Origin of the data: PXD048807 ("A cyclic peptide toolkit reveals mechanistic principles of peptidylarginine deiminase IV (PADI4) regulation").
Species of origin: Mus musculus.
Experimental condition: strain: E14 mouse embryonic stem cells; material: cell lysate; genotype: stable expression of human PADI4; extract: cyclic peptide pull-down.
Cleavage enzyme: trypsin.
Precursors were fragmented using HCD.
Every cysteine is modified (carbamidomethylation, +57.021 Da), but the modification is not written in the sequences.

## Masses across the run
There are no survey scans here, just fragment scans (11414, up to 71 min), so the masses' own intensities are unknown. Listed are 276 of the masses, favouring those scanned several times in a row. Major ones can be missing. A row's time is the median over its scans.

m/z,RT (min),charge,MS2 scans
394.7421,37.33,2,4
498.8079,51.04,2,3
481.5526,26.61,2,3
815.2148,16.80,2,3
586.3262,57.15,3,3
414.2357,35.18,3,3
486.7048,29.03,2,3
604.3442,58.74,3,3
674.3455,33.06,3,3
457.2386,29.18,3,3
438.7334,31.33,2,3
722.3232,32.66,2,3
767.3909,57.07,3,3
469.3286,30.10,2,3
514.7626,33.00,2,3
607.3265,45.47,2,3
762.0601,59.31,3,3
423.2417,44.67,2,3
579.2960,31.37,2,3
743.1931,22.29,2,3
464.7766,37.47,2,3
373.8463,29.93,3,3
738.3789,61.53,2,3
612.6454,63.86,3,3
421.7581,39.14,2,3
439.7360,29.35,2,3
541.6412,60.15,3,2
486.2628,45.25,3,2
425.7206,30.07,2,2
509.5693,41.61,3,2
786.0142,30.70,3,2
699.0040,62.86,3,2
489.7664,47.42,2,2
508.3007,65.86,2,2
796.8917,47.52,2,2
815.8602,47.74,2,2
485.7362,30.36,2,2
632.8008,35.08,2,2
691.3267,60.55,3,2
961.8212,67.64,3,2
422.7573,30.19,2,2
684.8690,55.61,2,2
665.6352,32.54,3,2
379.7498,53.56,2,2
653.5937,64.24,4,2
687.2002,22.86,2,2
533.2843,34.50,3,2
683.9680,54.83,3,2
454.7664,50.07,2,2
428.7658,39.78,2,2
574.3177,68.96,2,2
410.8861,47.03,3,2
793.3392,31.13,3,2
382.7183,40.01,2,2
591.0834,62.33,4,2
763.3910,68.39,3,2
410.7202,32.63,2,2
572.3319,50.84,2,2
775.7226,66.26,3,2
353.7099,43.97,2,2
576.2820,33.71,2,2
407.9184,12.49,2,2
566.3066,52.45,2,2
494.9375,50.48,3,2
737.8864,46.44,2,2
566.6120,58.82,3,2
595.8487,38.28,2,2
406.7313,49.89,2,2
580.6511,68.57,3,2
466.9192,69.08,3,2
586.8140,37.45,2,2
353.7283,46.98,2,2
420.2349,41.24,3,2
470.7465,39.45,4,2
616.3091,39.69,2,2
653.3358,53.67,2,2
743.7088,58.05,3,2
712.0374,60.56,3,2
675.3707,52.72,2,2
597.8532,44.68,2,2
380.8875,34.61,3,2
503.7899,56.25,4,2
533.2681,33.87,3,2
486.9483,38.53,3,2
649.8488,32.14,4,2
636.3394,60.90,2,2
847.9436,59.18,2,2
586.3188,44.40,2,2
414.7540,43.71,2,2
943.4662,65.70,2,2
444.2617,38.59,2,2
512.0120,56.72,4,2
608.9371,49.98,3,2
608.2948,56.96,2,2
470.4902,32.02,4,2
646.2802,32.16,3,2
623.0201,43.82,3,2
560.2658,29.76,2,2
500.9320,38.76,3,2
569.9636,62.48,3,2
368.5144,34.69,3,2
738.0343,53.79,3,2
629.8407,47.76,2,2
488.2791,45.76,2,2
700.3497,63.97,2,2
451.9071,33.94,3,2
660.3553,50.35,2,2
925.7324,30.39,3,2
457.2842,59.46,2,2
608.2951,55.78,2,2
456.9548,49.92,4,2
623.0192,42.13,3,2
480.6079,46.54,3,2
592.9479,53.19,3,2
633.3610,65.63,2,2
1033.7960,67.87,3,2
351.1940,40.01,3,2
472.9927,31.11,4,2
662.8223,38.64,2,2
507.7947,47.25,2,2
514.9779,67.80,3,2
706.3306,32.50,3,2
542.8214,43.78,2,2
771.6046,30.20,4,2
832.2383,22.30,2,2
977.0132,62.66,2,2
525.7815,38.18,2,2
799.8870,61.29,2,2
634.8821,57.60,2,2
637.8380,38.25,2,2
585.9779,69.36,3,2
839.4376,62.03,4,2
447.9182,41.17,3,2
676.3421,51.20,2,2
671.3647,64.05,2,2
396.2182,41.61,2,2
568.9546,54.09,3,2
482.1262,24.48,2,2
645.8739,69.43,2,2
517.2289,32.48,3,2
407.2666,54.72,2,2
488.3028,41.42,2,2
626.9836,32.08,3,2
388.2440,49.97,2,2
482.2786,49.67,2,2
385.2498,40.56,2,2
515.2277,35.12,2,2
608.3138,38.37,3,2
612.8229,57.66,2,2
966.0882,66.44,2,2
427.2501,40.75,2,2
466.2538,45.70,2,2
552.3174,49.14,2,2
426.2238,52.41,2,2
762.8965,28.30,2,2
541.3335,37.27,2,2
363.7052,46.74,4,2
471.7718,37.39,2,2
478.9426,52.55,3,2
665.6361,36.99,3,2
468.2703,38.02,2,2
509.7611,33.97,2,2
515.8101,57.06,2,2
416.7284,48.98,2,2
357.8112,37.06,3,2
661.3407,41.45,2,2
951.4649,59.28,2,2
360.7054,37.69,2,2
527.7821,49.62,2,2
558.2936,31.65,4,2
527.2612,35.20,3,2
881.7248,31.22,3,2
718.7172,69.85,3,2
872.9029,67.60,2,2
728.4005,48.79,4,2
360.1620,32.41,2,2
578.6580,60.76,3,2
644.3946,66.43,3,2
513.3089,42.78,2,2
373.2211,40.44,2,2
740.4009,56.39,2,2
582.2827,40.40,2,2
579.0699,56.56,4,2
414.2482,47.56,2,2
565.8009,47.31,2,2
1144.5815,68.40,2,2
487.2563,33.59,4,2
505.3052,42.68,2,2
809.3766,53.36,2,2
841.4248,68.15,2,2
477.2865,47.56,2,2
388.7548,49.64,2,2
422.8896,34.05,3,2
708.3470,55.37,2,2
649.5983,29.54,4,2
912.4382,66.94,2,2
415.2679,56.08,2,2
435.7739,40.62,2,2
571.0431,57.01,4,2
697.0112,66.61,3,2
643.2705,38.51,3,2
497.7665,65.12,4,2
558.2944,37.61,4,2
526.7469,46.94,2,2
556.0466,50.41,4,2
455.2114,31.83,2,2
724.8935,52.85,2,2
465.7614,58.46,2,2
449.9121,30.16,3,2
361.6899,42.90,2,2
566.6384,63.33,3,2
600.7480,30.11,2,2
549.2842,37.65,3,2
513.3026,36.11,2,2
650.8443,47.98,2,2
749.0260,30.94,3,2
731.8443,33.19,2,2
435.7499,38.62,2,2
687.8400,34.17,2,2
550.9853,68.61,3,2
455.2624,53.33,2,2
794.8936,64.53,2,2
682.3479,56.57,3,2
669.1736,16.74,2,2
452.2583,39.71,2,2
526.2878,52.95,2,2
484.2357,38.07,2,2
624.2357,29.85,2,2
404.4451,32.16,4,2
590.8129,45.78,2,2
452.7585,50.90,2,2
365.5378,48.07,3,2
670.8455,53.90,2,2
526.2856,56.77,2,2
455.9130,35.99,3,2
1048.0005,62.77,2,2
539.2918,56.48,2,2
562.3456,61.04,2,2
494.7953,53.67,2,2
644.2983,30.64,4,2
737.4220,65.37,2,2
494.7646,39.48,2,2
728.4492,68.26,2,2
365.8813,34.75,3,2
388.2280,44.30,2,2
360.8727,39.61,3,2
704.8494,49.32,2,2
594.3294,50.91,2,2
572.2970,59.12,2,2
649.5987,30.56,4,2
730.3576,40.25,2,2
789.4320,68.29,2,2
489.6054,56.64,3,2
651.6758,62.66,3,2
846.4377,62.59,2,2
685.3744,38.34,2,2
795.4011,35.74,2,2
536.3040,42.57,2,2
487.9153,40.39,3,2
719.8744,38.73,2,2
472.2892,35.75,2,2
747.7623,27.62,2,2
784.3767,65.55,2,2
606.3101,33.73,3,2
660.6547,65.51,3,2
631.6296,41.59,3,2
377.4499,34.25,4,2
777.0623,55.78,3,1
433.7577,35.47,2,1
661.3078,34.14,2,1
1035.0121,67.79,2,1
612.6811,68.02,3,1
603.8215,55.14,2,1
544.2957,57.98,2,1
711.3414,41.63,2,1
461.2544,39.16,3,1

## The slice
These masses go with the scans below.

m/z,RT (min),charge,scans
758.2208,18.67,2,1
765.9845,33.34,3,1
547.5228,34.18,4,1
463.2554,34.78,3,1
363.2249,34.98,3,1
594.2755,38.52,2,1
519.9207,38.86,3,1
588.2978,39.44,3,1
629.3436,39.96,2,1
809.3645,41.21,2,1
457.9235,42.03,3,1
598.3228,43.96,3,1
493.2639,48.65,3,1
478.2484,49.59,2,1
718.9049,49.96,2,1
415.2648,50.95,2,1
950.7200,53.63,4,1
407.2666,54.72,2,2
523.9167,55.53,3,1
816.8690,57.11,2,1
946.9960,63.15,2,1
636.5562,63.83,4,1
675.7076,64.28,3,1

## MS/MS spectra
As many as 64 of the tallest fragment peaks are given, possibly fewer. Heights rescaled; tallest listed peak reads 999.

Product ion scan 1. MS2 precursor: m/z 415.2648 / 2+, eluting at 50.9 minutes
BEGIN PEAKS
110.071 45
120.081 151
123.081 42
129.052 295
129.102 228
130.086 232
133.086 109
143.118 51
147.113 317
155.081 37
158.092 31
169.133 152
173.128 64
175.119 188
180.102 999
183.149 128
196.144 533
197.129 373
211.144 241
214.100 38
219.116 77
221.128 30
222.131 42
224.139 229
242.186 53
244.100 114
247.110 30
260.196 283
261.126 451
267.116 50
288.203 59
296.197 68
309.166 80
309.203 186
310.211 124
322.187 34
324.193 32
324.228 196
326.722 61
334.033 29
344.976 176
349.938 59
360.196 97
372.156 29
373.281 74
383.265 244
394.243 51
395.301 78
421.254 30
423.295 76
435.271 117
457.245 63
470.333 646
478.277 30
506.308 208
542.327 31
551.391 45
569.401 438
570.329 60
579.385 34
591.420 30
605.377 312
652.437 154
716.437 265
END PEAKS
Marked peaks: [(129.102, "y1-H2O+"), (130.086, "y1-NH3+"), (147.113, "y1+"), (197.129, "b2-CH4SO+"), (242.186, "y2-H2O+"), (260.196, "y2+"), (261.126, "b2+"), (296.197, "b3-CH4SO+"), (310.211, "VPL internal"), (324.228, "PLL internal"), (360.196, "b3+"), (373.281, "y3+"), (383.265, "parent-CH4SO++"), (423.295, "VPLL internal"), (457.245, "b4+"), (470.333, "y4+"), (569.401, "y5+"), (570.329, "b5+"), (652.437, "y6-CH4SO+"), (716.437, "y6+")]
Proposed peptides:
1) LM[+15.9949]VPLLK	0.99

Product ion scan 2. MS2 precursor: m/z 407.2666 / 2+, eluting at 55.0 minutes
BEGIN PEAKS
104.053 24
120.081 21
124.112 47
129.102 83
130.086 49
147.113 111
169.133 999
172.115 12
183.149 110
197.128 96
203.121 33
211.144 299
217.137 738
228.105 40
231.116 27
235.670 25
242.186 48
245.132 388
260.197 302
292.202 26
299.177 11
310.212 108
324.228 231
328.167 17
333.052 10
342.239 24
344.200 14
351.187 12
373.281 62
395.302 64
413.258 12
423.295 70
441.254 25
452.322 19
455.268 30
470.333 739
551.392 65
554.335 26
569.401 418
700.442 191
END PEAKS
Compared with scan 1, this peptide measures about 16.00 Da lighter. Recurring here: that scan's y1+, y2+, y3+, y4+ and y5+. Shifted by that mass: scan 1's b2+ to 245.132, b3+ to 344.200, b4+ to 441.254, b5+ to 554.335, y6+ to 700.442.
Marked peaks: [(104.053, "imm M"), (129.102, "y1-H2O+"), (130.086, "y1-NH3+"), (147.113, "y1+"), (169.133, "VP-CO internal"), (183.149, "PL-CO internal"), (197.128, "VP internal"), (203.121, "MV-CO internal"), (211.144, "PL internal"), (217.137, "a2+"), (231.116, "MV internal"), (235.670, "y4++"), (242.186, "y2-H2O+"), (245.132, "b2+"), (260.197, "y2+"), (310.212, "VPL internal"), (324.228, "PLL internal"), (328.167, "MVP internal"), (344.200, "b3+"), (373.281, "y3+"), (413.258, "a4+"), (423.295, "VPLL internal"), (441.254, "b4+"), (452.322, "y4-H2O+"), (470.333, "y4+"), (554.335, "b5+"), (569.401, "y5+"), (700.442, "y6+")]
Proposed peptides:
1) LMVPLLK	0.99

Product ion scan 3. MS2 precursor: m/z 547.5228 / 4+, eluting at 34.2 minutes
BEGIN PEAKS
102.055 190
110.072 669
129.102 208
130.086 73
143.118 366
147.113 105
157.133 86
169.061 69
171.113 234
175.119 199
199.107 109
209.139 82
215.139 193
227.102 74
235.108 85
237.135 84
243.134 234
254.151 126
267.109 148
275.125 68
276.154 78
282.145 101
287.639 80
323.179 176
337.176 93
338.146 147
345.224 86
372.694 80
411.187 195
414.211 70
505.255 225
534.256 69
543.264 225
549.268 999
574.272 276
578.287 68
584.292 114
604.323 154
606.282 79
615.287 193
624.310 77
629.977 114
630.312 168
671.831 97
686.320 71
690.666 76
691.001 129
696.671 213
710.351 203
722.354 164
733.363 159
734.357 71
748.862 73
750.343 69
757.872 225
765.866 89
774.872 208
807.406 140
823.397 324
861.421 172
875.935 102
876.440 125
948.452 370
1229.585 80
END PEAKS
Marked peaks: [(102.055, "imm E"), (110.072, "imm H"), (143.118, "a2+"), (171.113, "b2+"), (175.119, "y1+"), (209.139, "HV-CO internal"), (215.139, "TL internal"), (237.135, "HV internal"), (267.109, "EH internal"), (275.125, "HH internal"), (282.145, "b3-H2O+"), (287.639, "b5++"), (337.176, "b6++"), (338.146, "AEH internal"), (345.224, "y3+"), (372.694, "b7++"), (414.211, "b8-H2O++"), (505.255, "y4+"), (534.256, "y9-H2O++"), (543.264, "y9++"), (574.272, "b5+"), (584.292, "y16+++"), (604.323, "y5+"), (606.282, "y11-H2O++"), (615.287, "y11++"), (629.977, "y17+++"), (630.312, "y17+++ 13C"), (671.831, "y12++"), (696.671, "y19+++"), (722.354, "y13++"), (733.363, "y6+"), (748.862, "y14-H2O++"), (757.872, "y14++"), (807.406, "y15++"), (861.421, "y7+"), (875.935, "y16++"), (876.440, "y16++ 13C"), (948.452, "y8+")]
Proposed peptides:
1) VAEHHVATLSGHSQEVCGLR	0.99

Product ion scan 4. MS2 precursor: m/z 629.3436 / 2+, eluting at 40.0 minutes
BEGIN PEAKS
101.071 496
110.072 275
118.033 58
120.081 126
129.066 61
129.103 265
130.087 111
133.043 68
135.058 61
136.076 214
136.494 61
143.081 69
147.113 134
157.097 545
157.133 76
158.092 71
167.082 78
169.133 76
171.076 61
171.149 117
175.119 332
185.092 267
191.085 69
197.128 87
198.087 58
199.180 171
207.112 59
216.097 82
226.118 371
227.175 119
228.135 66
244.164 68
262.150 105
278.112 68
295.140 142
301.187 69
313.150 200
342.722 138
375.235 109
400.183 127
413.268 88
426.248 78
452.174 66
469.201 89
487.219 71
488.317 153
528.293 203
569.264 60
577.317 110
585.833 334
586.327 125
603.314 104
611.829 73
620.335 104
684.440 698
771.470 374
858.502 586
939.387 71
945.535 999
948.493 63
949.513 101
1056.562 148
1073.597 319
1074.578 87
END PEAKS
Marked peaks: [(101.071, "imm Q"), (157.097, "a2+"), (158.092, "y1-NH3+"), (167.082, "b2-H2O+"), (169.133, "PV-CO internal"), (175.119, "y1+"), (185.092, "b2+"), (197.128, "PV internal"), (198.087, "QS-H2O internal"), (199.180, "LL-CO internal"), (216.097, "QS internal"), (226.118, "PQ internal"), (227.175, "LL internal"), (262.150, "y2+"), (295.140, "b3-H2O+"), (313.150, "b3+"), (342.722, "y6++"), (375.235, "y3+"), (400.183, "b4+"), (469.201, "b5-H2O+"), (487.219, "b5+"), (488.317, "y4+"), (528.293, "y10-H2O++"), (577.317, "y11-NH3++"), (585.833, "y11++"), (620.335, "parent-H2O++"), (684.440, "y6+"), (771.470, "y7+"), (858.502, "y8+"), (945.535, "y9+"), (1056.562, "y10-NH3+"), (1073.597, "y10+")]
Proposed peptides:
1) SPQSSSPVLLSR	0.99

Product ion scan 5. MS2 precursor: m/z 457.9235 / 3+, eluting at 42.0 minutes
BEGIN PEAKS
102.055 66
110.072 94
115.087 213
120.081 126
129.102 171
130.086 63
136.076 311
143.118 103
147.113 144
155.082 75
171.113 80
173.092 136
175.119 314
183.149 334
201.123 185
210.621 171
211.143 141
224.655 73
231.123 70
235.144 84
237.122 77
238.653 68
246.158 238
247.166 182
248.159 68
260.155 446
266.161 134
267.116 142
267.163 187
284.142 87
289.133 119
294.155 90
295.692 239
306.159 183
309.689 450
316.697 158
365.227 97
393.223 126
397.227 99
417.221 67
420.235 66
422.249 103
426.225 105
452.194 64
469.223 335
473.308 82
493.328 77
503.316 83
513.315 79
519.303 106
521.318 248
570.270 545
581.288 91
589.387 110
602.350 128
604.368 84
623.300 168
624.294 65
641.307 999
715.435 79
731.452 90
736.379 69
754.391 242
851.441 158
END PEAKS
Marked peaks: [(110.072, "imm H"), (136.076, "imm Y"), (155.082, "AT-H2O internal"), (173.092, "AT internal"), (175.119, "y1+"), (183.149, "PL-CO internal"), (211.143, "PL internal"), (266.161, "b2+"), (289.133, "y2-NH3+"), (294.155, "HGV internal"), (306.159, "y2+"), (309.689, "b6++"), (393.223, "HGVV internal"), (417.221, "y7-H2O++"), (422.249, "b4+"), (426.225, "y7++"), (452.194, "y3-NH3+"), (469.223, "y3+"), (521.318, "b5+"), (570.270, "y4+"), (623.300, "y5-H2O+"), (641.307, "y5+"), (731.452, "b7+"), (736.379, "y6-H2O+"), (754.391, "y6+"), (851.441, "y7+")]
Proposed peptides:
1) KHGVVPLATYMR	0.99

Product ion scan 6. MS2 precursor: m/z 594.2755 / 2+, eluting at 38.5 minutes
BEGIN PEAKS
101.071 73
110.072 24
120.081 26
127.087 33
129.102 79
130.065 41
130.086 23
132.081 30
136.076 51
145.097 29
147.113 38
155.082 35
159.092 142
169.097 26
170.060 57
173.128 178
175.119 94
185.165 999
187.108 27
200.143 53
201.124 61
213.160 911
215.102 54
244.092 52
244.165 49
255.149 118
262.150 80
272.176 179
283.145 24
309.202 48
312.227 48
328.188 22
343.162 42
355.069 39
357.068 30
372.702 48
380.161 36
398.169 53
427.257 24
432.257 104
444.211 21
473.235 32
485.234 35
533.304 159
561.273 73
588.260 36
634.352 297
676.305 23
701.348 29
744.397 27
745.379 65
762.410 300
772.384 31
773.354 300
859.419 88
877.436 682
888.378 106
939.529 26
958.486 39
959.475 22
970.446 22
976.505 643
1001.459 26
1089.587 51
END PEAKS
Marked peaks: [(159.092, "imm W"), (175.119, "y1+"), (272.176, "a2+"), (561.273, "y5+"), (676.305, "y6+"), (773.354, "y7+"), (888.378, "y8+"), (1001.459, "y9+")]
Proposed peptides:
1) WLDPDNSANR	0.90

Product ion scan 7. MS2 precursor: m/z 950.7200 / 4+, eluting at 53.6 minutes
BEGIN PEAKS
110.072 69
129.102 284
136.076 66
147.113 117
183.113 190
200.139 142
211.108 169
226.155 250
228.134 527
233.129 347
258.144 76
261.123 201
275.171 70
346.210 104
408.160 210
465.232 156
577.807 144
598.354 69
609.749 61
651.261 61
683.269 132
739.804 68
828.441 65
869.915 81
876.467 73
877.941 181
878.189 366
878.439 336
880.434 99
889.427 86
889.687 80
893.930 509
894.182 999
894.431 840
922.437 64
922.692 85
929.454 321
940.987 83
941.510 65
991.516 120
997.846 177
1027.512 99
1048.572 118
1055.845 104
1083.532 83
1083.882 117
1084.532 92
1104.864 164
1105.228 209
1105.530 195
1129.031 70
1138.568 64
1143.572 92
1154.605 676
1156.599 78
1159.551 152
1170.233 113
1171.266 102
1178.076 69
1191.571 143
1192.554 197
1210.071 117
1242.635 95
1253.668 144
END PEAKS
Marked peaks: [(110.072, "imm H"), (129.102, "y1-H2O+"), (136.076, "imm Y"), (147.113, "y1+"), (200.139, "a2+"), (211.108, "b2-NH3+"), (228.134, "b2+"), (258.144, "y2-NH3+"), (275.171, "y2+"), (346.210, "y3+"), (408.160, "PYM[+15.9949] internal"), (465.232, "y8++"), (577.807, "y10++"), (876.467, "y15++"), (893.930, "y30++++"), (894.182, "y30++++ 13C"), (894.431, "y30++++ 13C2"), (929.454, "y8+"), (940.987, "y16++"), (991.516, "y17++"), (997.846, "y25+++"), (1055.845, "y27+++"), (1104.864, "y28+++"), (1154.605, "y10+"), (1191.571, "y30+++"), (1242.635, "y21++"), (1253.668, "y11+")]
Proposed peptides:
1) INPYM[+15.9949]SSPCHIEM[+15.9949]ILTEKEQIVPKPEEEVAQK	0.90

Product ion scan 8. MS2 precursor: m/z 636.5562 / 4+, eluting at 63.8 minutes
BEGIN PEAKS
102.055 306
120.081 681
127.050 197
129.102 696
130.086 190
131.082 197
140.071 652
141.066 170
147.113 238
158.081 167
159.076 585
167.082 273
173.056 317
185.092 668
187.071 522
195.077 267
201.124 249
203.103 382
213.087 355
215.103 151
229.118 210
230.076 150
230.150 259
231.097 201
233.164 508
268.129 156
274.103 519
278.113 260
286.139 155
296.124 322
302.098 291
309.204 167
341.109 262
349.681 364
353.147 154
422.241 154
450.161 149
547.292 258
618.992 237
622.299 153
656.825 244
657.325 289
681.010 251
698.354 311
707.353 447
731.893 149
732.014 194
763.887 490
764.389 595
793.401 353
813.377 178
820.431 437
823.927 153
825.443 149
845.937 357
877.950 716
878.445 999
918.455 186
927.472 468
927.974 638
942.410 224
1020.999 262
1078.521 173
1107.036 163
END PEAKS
Marked peaks: [(102.055, "a1+"), (120.081, "imm F"), (129.102, "y1-H2O+"), (130.086, "y1-NH3+"), (147.113, "y1+"), (203.103, "a2+"), (213.087, "b2-H2O+"), (230.076, "GDG internal"), (231.097, "b2+"), (268.129, "GEV-H2O internal"), (274.103, "TGD internal"), (286.139, "GEV internal"), (302.098, "DGE internal"), (349.681, "y5++"), (422.241, "y3+"), (547.292, "y13+++"), (656.825, "y10++"), (657.325, "y10++ 13C"), (698.354, "y5+"), (707.353, "y11++"), (731.893, "y12-CH4SO++"), (763.887, "y12++"), (764.389, "y12++ 13C"), (813.377, "y6+"), (820.431, "y13++"), (877.950, "y14++"), (878.445, "y14++ 13C"), (927.472, "y15++"), (927.974, "y15++ 13C"), (942.410, "y7+")]
Proposed peptides:
1) ETTGDGEVDLLTKELEDFEM[+15.9949]KK	0.99

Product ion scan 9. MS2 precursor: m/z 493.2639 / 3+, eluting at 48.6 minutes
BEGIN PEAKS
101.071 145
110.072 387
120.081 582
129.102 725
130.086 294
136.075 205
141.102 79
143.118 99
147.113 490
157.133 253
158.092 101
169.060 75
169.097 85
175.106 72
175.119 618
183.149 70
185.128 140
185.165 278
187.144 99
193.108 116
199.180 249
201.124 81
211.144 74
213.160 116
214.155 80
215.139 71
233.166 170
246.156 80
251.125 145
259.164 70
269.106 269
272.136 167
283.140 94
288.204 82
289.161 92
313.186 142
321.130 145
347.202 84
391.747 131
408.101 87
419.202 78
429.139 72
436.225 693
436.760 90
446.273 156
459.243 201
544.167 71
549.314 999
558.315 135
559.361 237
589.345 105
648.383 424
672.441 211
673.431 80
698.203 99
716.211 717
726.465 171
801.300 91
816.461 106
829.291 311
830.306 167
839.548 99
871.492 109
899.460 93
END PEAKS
Marked peaks: [(110.072, "imm H"), (120.081, "imm F"), (158.092, "y1-NH3+"), (175.119, "y1+"), (459.243, "y3+"), (558.315, "y4+")]
Proposed peptides:
1) KIFSSDELVHFR	0.90

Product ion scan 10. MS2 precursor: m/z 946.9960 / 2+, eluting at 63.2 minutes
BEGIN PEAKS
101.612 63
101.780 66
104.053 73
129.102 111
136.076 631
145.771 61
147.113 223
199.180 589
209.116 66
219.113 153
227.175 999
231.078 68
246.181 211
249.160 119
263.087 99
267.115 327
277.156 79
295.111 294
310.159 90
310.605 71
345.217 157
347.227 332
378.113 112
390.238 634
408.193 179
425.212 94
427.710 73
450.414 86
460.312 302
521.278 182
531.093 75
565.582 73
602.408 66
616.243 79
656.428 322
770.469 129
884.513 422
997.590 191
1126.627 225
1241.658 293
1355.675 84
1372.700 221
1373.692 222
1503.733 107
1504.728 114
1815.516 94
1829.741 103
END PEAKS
Marked peaks: [(104.053, "imm M"), (129.102, "y1-H2O+"), (136.076, "imm Y"), (147.113, "y1+"), (199.180, "a2+"), (227.175, "b2+"), (246.181, "y2+"), (263.087, "MM internal"), (267.115, "YM-CO internal"), (295.111, "YM internal"), (347.227, "y3+"), (378.113, "MMD internal"), (390.238, "b3+"), (408.193, "LYM internal"), (425.212, "NNPV internal"), (460.312, "y4+"), (521.278, "b4+"), (656.428, "y6+"), (770.469, "y7+"), (884.513, "y8+"), (997.590, "y9+"), (1126.627, "y10+"), (1241.658, "y11+"), (1355.675, "y12-NH3+"), (1372.700, "y12+"), (1373.692, "y12+ 13C"), (1503.733, "y13+"), (1504.728, "y13+ 13C")]
Proposed peptides:
1) ILYMMDEINNPVLTVK	0.99

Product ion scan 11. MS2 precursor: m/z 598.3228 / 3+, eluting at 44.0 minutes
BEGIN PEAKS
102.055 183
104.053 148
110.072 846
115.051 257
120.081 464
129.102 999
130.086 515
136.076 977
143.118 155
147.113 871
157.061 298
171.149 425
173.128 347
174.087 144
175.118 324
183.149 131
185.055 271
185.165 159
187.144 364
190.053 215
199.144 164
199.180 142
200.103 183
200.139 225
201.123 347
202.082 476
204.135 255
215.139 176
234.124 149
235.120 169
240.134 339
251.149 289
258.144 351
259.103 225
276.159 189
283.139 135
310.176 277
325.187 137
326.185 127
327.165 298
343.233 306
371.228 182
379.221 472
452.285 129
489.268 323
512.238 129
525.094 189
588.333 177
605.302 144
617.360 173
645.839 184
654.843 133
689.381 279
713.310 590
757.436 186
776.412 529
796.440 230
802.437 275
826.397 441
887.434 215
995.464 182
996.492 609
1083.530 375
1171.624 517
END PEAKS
Marked peaks: [(102.055, "imm E"), (110.072, "imm H"), (129.102, "y1-H2O+"), (130.086, "y1-NH3+"), (147.113, "y1+"), (174.087, "a2+"), (185.055, "b2-NH3+"), (202.082, "b2+"), (258.144, "y2-H2O+"), (259.103, "b3+"), (276.159, "y2+"), (283.139, "PAN internal"), (489.268, "y4+"), (588.333, "y5+"), (605.302, "b6-NH3+"), (645.839, "y12-H2O++"), (654.843, "y12++"), (689.381, "y6+"), (776.412, "y7+"), (796.440, "y15++"), (887.434, "b9-NH3+"), (1171.624, "y11+")]
Proposed peptides:
1) SNGLIHPANISTVNVEK	0.99

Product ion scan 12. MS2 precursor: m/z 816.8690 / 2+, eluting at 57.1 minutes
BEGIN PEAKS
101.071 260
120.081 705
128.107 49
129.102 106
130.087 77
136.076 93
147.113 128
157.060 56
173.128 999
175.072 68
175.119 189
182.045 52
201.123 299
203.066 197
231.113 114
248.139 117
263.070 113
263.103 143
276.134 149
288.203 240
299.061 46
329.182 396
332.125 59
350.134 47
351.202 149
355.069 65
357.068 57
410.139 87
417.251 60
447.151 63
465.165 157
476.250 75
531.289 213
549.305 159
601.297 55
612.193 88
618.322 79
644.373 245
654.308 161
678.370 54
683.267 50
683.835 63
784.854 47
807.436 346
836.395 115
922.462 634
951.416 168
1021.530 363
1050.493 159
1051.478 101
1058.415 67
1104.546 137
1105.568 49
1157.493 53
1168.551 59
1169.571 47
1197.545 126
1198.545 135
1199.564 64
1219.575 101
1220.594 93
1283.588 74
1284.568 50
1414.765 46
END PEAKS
Marked peaks: [(120.081, "imm F"), (136.076, "imm Y"), (175.072, "a2+"), (175.119, "y1+"), (203.066, "b2+"), (263.070, "DM[+15.9949] internal"), (263.103, "DF internal"), (288.203, "y2+"), (332.125, "b3-H2O+"), (350.134, "b3+"), (410.139, "FDM[+15.9949] internal"), (417.251, "y3+"), (447.151, "b4-H2O+"), (465.165, "b4+"), (531.289, "y4+"), (612.193, "b5+"), (644.373, "y5+"), (807.436, "y6+"), (922.462, "y7+"), (1021.530, "y8+"), (1168.551, "y9+"), (1283.588, "y10+")]
Proposed peptides:
1) SDFDM[+15.9949]VDYLNELR	0.90

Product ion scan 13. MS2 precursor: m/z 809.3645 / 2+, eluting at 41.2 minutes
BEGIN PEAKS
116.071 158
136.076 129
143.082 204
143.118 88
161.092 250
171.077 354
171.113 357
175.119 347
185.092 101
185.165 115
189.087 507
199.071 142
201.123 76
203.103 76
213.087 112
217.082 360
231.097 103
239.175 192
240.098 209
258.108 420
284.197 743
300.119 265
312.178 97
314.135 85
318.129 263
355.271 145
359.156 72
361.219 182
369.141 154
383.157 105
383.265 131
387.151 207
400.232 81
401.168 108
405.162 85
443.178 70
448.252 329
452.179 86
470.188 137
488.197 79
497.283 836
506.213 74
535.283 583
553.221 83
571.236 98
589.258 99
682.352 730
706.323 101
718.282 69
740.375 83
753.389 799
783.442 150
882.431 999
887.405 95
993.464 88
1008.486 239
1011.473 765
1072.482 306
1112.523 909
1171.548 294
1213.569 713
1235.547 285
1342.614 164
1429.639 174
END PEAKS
Marked peaks: [(161.092, "a2+"), (171.077, "b2-H2O+"), (175.119, "y1+"), (185.092, "TT-H2O internal"), (189.087, "b2+"), (199.071, "SE-H2O internal"), (203.103, "TT internal"), (213.087, "ET-H2O internal"), (217.082, "SE internal"), (231.097, "ET internal"), (258.108, "b3-H2O+"), (300.119, "TSE-H2O internal"), (318.129, "TSE internal"), (361.219, "y3+"), (387.151, "b4-H2O+"), (405.162, "b4+"), (448.252, "y4+"), (488.197, "b5-H2O+"), (506.213, "b5+"), (535.283, "y5+"), (682.352, "y6+"), (706.323, "y13-H2O++"), (718.282, "b7-H2O+"), (753.389, "y7+"), (882.431, "y8+"), (993.464, "y9-H2O+"), (1011.473, "y9+"), (1112.523, "y10+"), (1213.569, "y11+"), (1342.614, "y12+"), (1429.639, "y13+")]
Proposed peptides:
1) STSETTEEAFSSSVR	0.99
Probable co-eluting peptide: VALVYGQM[+15.9949]NEPPGAR/2 at m/z 809.41, with b2+ 171.113, b3+ 284.197, b4+ 383.265, y4+ 400.232, y5+ 497.283, y8+ 887.405, y10+ 1072.482, y11+ 1235.547

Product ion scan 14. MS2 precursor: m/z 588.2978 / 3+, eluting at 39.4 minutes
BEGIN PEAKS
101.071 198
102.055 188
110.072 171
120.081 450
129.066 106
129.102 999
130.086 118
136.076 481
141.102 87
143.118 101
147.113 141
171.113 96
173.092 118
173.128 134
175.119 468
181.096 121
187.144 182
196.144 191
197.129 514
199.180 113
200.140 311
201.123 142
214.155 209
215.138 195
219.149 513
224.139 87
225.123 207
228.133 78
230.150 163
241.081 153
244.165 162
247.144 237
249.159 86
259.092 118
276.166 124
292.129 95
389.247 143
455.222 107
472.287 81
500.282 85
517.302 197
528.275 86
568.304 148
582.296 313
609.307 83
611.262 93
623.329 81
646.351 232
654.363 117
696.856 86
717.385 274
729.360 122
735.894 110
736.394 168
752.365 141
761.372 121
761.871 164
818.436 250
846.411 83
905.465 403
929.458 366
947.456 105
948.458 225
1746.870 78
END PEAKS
Marked peaks: [(101.071, "a1+"), (102.055, "imm E"), (175.119, "y1+"), (214.155, "a2+"), (224.139, "b2-H2O+"), (225.123, "b2-NH3+"), (276.166, "y2+"), (389.247, "y3+"), (500.282, "y4-NH3+"), (517.302, "y4+"), (582.296, "parent-H2O+++"), (611.262, "b5-H2O+"), (623.329, "y11-H2O++"), (646.351, "y5+"), (696.856, "y12++"), (717.385, "y6+"), (752.365, "y13-H2O++"), (761.372, "y13++"), (761.871, "y13++ 13C"), (818.436, "y7+"), (905.465, "y8+")]
Proposed peptides:
1) QLEEETKSTAEQLTR	0.99

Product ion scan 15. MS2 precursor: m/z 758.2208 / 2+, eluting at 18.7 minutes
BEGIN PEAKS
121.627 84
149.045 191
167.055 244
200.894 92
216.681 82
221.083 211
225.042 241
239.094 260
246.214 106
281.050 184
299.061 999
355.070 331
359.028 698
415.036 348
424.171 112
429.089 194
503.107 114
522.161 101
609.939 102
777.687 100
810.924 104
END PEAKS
Marked peaks: -
Proposed peptides: not identified

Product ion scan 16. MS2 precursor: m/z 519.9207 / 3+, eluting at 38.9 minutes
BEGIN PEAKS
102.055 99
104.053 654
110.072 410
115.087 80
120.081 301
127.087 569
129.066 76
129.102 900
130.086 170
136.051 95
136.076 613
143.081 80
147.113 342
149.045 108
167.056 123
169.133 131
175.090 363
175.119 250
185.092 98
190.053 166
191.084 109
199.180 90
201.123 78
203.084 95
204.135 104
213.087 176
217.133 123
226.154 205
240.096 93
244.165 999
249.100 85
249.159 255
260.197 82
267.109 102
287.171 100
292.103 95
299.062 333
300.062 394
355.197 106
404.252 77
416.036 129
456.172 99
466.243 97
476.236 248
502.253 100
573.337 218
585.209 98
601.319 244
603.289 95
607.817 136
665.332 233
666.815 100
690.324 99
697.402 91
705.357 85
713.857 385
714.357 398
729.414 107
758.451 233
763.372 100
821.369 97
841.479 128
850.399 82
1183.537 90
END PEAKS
Marked peaks: [(102.055, "imm E"), (104.053, "imm M"), (129.102, "y1-H2O+"), (130.086, "y1-NH3+"), (147.113, "y1+"), (226.154, "y2-H2O+"), (244.165, "y2+"), (355.197, "y3-H2O+"), (456.172, "PDNE internal"), (502.253, "y4+"), (601.319, "y5+"), (607.817, "y10++"), (665.332, "y11++"), (713.857, "y12++"), (714.357, "y12++ 13C"), (729.414, "y6+")]
Proposed peptides:
1) MPDNEELKVEEPK	0.99

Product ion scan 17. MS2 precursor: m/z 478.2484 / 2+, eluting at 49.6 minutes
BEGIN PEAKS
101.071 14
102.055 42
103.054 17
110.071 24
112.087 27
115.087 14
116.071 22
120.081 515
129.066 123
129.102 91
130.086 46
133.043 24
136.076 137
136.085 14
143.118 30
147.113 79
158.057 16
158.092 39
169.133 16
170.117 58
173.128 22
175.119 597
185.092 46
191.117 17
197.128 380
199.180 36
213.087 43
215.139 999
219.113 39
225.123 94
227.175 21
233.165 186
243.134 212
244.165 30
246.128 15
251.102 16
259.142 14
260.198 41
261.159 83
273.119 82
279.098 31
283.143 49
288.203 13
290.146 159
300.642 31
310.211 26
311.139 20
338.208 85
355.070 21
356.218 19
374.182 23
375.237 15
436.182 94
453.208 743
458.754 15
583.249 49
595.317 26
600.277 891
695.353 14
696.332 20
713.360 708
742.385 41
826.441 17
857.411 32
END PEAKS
Marked peaks: [(102.055, "a1+"), (112.087, "imm R-NH3"), (120.081, "imm F"), (136.076, "imm Y"), (158.092, "y1-NH3+"), (175.119, "y1+"), (199.180, "IL-CO internal"), (215.139, "a2+"), (225.123, "b2-H2O+"), (227.175, "IL internal"), (233.165, "LF-CO internal"), (243.134, "b2+"), (251.102, "YD-CO internal"), (261.159, "LF internal"), (273.119, "y2-NH3+"), (279.098, "YD internal"), (283.143, "FY-CO internal"), (290.146, "y2+"), (300.642, "y4++"), (311.139, "FY internal"), (338.208, "b3-H2O+"), (356.218, "b3+"), (436.182, "y3-NH3+"), (453.208, "y3+"), (583.249, "y4-NH3+"), (600.277, "y4+"), (695.353, "y5-H2O+"), (696.332, "y5-NH3+"), (713.360, "y5+"), (826.441, "y6+")]
Proposed peptides:
1) EILFYDR	0.99

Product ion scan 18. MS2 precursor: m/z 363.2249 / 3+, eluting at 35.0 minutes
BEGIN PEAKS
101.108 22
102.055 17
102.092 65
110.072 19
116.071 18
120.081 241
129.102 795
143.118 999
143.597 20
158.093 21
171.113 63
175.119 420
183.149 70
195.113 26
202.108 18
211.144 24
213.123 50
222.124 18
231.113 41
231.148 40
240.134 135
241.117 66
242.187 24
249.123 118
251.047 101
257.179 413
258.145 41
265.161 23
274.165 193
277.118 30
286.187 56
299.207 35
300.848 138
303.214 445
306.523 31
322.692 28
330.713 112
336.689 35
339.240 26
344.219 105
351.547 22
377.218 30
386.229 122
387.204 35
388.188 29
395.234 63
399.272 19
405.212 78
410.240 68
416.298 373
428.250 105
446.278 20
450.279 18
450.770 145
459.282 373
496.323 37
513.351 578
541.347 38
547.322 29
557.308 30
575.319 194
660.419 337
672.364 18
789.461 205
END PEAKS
Marked peaks: [(101.108, "imm K"), (120.081, "imm F"), (143.597, "y2-NH3++"), (158.093, "y1-NH3+"), (175.119, "y1+"), (183.149, "PL-CO internal"), (211.144, "PL internal"), (242.187, "LK internal"), (257.179, "y4++"), (286.187, "y2-NH3+"), (303.214, "y2+"), (330.713, "y5++"), (336.689, "b6++"), (339.240, "PLK internal"), (399.272, "y3-NH3+"), (410.240, "b4-H2O+"), (416.298, "y3+"), (428.250, "b4+"), (496.323, "y4-NH3+"), (513.351, "y4+"), (547.322, "a5+"), (557.308, "b5-H2O+"), (575.319, "b5+"), (660.419, "y5+"), (672.364, "b6+")]
Proposed peptides:
1) DLAKFPLKR	0.99

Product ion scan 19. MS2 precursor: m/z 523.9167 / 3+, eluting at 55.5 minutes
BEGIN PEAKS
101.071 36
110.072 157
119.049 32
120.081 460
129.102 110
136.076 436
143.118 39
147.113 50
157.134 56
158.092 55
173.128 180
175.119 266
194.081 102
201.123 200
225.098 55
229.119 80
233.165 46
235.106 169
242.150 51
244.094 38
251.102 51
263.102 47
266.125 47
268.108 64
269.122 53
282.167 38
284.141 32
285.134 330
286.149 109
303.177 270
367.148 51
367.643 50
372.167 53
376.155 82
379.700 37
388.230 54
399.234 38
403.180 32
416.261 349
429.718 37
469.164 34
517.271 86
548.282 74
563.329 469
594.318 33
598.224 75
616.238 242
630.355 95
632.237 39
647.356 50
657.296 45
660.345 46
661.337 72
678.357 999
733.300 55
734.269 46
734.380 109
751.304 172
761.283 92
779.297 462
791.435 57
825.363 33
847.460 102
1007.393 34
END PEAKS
Marked peaks: [(101.071, "imm Q"), (110.072, "imm H"), (120.081, "imm F"), (136.076, "imm Y"), (158.092, "y1-NH3+"), (175.119, "y1+"), (201.123, "ID-CO internal"), (225.098, "HS internal"), (229.119, "ID internal"), (235.106, "DF-CO internal"), (242.150, "LQ internal"), (263.102, "DF internal"), (282.167, "y4++"), (285.134, "b2+"), (286.149, "y2-NH3+"), (303.177, "y2+"), (372.167, "b3+"), (399.234, "y3-NH3+"), (416.261, "y3+"), (469.164, "HSED internal"), (563.329, "y4+"), (598.224, "b5-H2O+"), (616.238, "b5+"), (660.345, "y5-H2O+"), (678.357, "y5+"), (751.304, "a6+"), (761.283, "b6-H2O+"), (779.297, "b6+"), (791.435, "y6+")]
Proposed peptides:
1) FHSEDYIDFLQR	0.99

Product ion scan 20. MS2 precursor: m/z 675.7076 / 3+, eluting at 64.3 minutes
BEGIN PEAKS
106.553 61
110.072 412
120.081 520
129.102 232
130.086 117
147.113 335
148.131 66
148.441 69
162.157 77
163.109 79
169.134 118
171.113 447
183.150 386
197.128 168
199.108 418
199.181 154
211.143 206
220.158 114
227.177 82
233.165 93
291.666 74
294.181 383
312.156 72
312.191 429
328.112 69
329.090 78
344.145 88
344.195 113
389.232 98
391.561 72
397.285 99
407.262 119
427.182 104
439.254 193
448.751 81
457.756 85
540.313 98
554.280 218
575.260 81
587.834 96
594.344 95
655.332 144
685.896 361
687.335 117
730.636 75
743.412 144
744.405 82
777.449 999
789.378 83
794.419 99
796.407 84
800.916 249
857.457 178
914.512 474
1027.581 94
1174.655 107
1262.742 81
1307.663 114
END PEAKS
Marked peaks: [(110.072, "imm H"), (120.081, "imm F"), (129.102, "y1-H2O+"), (130.086, "y1-NH3+"), (147.113, "y1+"), (169.134, "PV-CO internal"), (171.113, "a2+"), (183.150, "PL-CO internal"), (197.128, "PV internal"), (199.108, "b2+"), (199.181, "LL-CO internal"), (211.143, "PL internal"), (227.177, "LL internal"), (294.181, "y2+"), (312.156, "DPV internal"), (312.191, "b3+"), (328.112, "DDP internal"), (344.145, "LDD internal"), (344.195, "PVF internal"), (389.232, "y7++"), (407.262, "y3+"), (427.182, "DDPV internal"), (439.254, "PLLD internal"), (448.751, "y8-H2O++"), (457.756, "y8++"), (540.313, "b5+"), (554.280, "PLLDD internal"), (587.834, "y10++"), (594.344, "PVFIH internal"), (655.332, "b6+"), (685.896, "y12++"), (743.412, "y13++"), (777.449, "y7+"), (800.916, "y14++"), (857.457, "y15++"), (914.512, "y8+"), (1027.581, "y9+"), (1174.655, "y10+")]
Proposed peptides:
1) TPLLDDPVFIHPSSVLFK	0.99

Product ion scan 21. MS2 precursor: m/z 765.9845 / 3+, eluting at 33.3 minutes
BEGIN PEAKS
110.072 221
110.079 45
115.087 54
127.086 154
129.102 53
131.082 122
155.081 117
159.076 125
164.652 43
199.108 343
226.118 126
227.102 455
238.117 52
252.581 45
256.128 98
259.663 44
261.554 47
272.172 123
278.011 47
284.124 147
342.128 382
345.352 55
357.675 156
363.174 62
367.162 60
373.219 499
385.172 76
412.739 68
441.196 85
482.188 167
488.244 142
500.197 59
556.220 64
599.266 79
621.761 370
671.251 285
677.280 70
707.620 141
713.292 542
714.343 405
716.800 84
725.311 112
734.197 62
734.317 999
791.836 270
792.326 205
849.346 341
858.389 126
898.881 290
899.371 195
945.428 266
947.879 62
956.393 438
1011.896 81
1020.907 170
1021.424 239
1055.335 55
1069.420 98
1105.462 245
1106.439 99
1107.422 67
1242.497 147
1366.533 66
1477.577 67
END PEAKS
Marked peaks: [(110.072, "imm H"), (127.086, "GP-CO internal"), (131.082, "a2+"), (155.081, "GP internal"), (159.076, "b2+"), (199.108, "TP internal"), (226.118, "PQ internal"), (227.102, "PE internal"), (238.117, "b3-H2O+"), (256.128, "b3+"), (272.172, "y2+"), (284.124, "GPE internal"), (342.128, "PED internal"), (357.675, "y6++"), (367.162, "b4-H2O+"), (373.219, "y3+"), (385.172, "b4+"), (441.196, "PEDV internal"), (482.188, "b5-H2O+"), (488.244, "y4+"), (500.197, "b5+"), (556.220, "PEDVD internal"), (599.266, "b6+"), (621.761, "y11++"), (671.251, "PEDVDD internal"), (677.280, "y12-NH3++"), (713.292, "y19+++"), (714.343, "y6+"), (725.311, "y13-H2O++"), (734.317, "y13++"), (791.836, "y14++"), (849.346, "y15++"), (858.389, "y8+"), (898.881, "y16++"), (945.428, "y9+"), (947.879, "y17-NH3++"), (956.393, "y17++"), (1011.896, "y18-H2O++"), (1020.907, "y18++"), (1105.462, "y10+"), (1242.497, "y11+"), (1477.577, "b14-H2O+")]
Proposed peptides:
1) TGPEDVDDPQHCSGSPEDTPR	0.99

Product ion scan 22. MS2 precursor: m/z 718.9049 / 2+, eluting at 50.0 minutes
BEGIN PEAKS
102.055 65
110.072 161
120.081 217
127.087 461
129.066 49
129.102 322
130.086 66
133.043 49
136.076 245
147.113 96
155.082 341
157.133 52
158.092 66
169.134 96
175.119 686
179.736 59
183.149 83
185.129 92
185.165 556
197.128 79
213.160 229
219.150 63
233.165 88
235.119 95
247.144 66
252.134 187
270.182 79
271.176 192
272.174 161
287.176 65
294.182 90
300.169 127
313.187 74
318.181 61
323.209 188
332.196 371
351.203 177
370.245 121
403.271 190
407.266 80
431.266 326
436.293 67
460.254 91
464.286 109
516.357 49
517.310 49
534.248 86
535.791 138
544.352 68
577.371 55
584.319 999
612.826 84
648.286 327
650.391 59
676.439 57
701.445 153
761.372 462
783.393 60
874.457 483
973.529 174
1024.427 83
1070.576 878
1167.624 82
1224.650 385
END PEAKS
Marked peaks: [(127.087, "GP-CO internal"), (133.043, "imm C(cam)"), (155.082, "GP internal"), (158.092, "y1-NH3+"), (169.134, "PV-CO internal"), (175.119, "y1+"), (185.165, "a2+"), (197.128, "PV internal"), (213.160, "b2+"), (252.134, "GPP internal"), (270.182, "b3+"), (294.182, "PPV internal"), (351.203, "VGPP internal"), (407.266, "PPVI internal"), (436.293, "a5+"), (464.286, "b5+"), (534.248, "y4+"), (535.791, "y9++"), (584.319, "y10++"), (612.826, "y11++"), (648.286, "y5+"), (676.439, "b7+"), (761.372, "y6+"), (874.457, "y7+"), (973.529, "y8+"), (1070.576, "y9+"), (1167.624, "y10+"), (1224.650, "y11+")]
Proposed peptides:
1) IVGPPVILNCAQR	0.99

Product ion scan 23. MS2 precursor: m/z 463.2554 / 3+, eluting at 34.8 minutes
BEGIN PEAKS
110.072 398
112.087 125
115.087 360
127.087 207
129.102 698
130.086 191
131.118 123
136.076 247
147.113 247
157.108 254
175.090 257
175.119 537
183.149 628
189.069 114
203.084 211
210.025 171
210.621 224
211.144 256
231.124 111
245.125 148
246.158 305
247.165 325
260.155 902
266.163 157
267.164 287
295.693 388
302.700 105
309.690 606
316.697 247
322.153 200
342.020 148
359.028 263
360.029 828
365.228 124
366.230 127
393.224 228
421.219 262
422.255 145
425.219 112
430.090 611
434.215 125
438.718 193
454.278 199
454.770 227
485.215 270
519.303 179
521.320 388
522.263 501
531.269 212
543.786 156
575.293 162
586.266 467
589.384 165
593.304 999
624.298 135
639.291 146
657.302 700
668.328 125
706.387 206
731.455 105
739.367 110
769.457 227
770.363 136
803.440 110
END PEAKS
Against scan 5, this peptide measures about 16.00 Da heavier. The peaks in common include that scan's b2+, b4+, b5+, b6++, b7+ and y1+. Moved by the same mass: scan 5's y2+ to 322.153, y3+ to 485.215, y4+ to 586.266, y5+ to 657.302.
Marked peaks: [(110.072, "imm H"), (112.087, "imm R-NH3"), (136.076, "imm Y"), (157.108, "y1-H2O+"), (175.119, "y1+"), (266.163, "b2+"), (309.690, "b6++"), (322.153, "y2+"), (366.230, "b7++"), (393.224, "HGVV internal"), (421.219, "y3-CH4SO+"), (422.255, "b4+"), (425.219, "y7-H2O++"), (485.215, "y3+"), (521.320, "b5+"), (522.263, "y4-CH4SO+"), (586.266, "y4+"), (593.304, "y5-CH4SO+"), (639.291, "y5-H2O+"), (657.302, "y5+"), (706.387, "y6-CH4SO+"), (731.455, "b7+"), (803.440, "y7-CH4SO+")]
Proposed peptides:
1) KHGVVPLATYM[+15.9949]R	0.99

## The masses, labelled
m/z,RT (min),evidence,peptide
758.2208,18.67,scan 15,unknown
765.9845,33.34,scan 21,TGPEDVDDPQHCSGSPEDTPR
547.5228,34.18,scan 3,VAEHHVATLSGHSQEVCGLR
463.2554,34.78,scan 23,KHGVVPLATYM[+15.9949]R
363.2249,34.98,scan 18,DLAKFPLKR
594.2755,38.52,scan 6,WLDPDNSANR
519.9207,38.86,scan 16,MPDNEELKVEEPK
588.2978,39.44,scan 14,QLEEETKSTAEQLTR
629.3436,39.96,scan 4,SPQSSSPVLLSR
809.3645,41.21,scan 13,STSETTEEAFSSSVR
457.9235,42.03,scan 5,KHGVVPLATYMR
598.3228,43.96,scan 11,SNGLIHPANISTVNVEK
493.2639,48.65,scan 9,KIFSSDELVHFR
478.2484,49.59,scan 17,EILFYDR
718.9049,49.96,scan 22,IVGPPVILNCAQR
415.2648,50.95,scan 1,LM[+15.9949]VPLLK
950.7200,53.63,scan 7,INPYM[+15.9949]SSPCHIEM[+15.9949]ILTEKEQIVPKPEEEVAQK
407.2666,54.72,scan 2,LMVPLLK
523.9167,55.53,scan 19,FHSEDYIDFLQR
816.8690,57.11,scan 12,SDFDM[+15.9949]VDYLNELR
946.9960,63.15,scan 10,ILYMMDEINNPVLTVK
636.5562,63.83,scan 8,ETTGDGEVDLLTKELEDFEM[+15.9949]KK
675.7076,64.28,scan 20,TPLLDDPVFIHPSSVLFK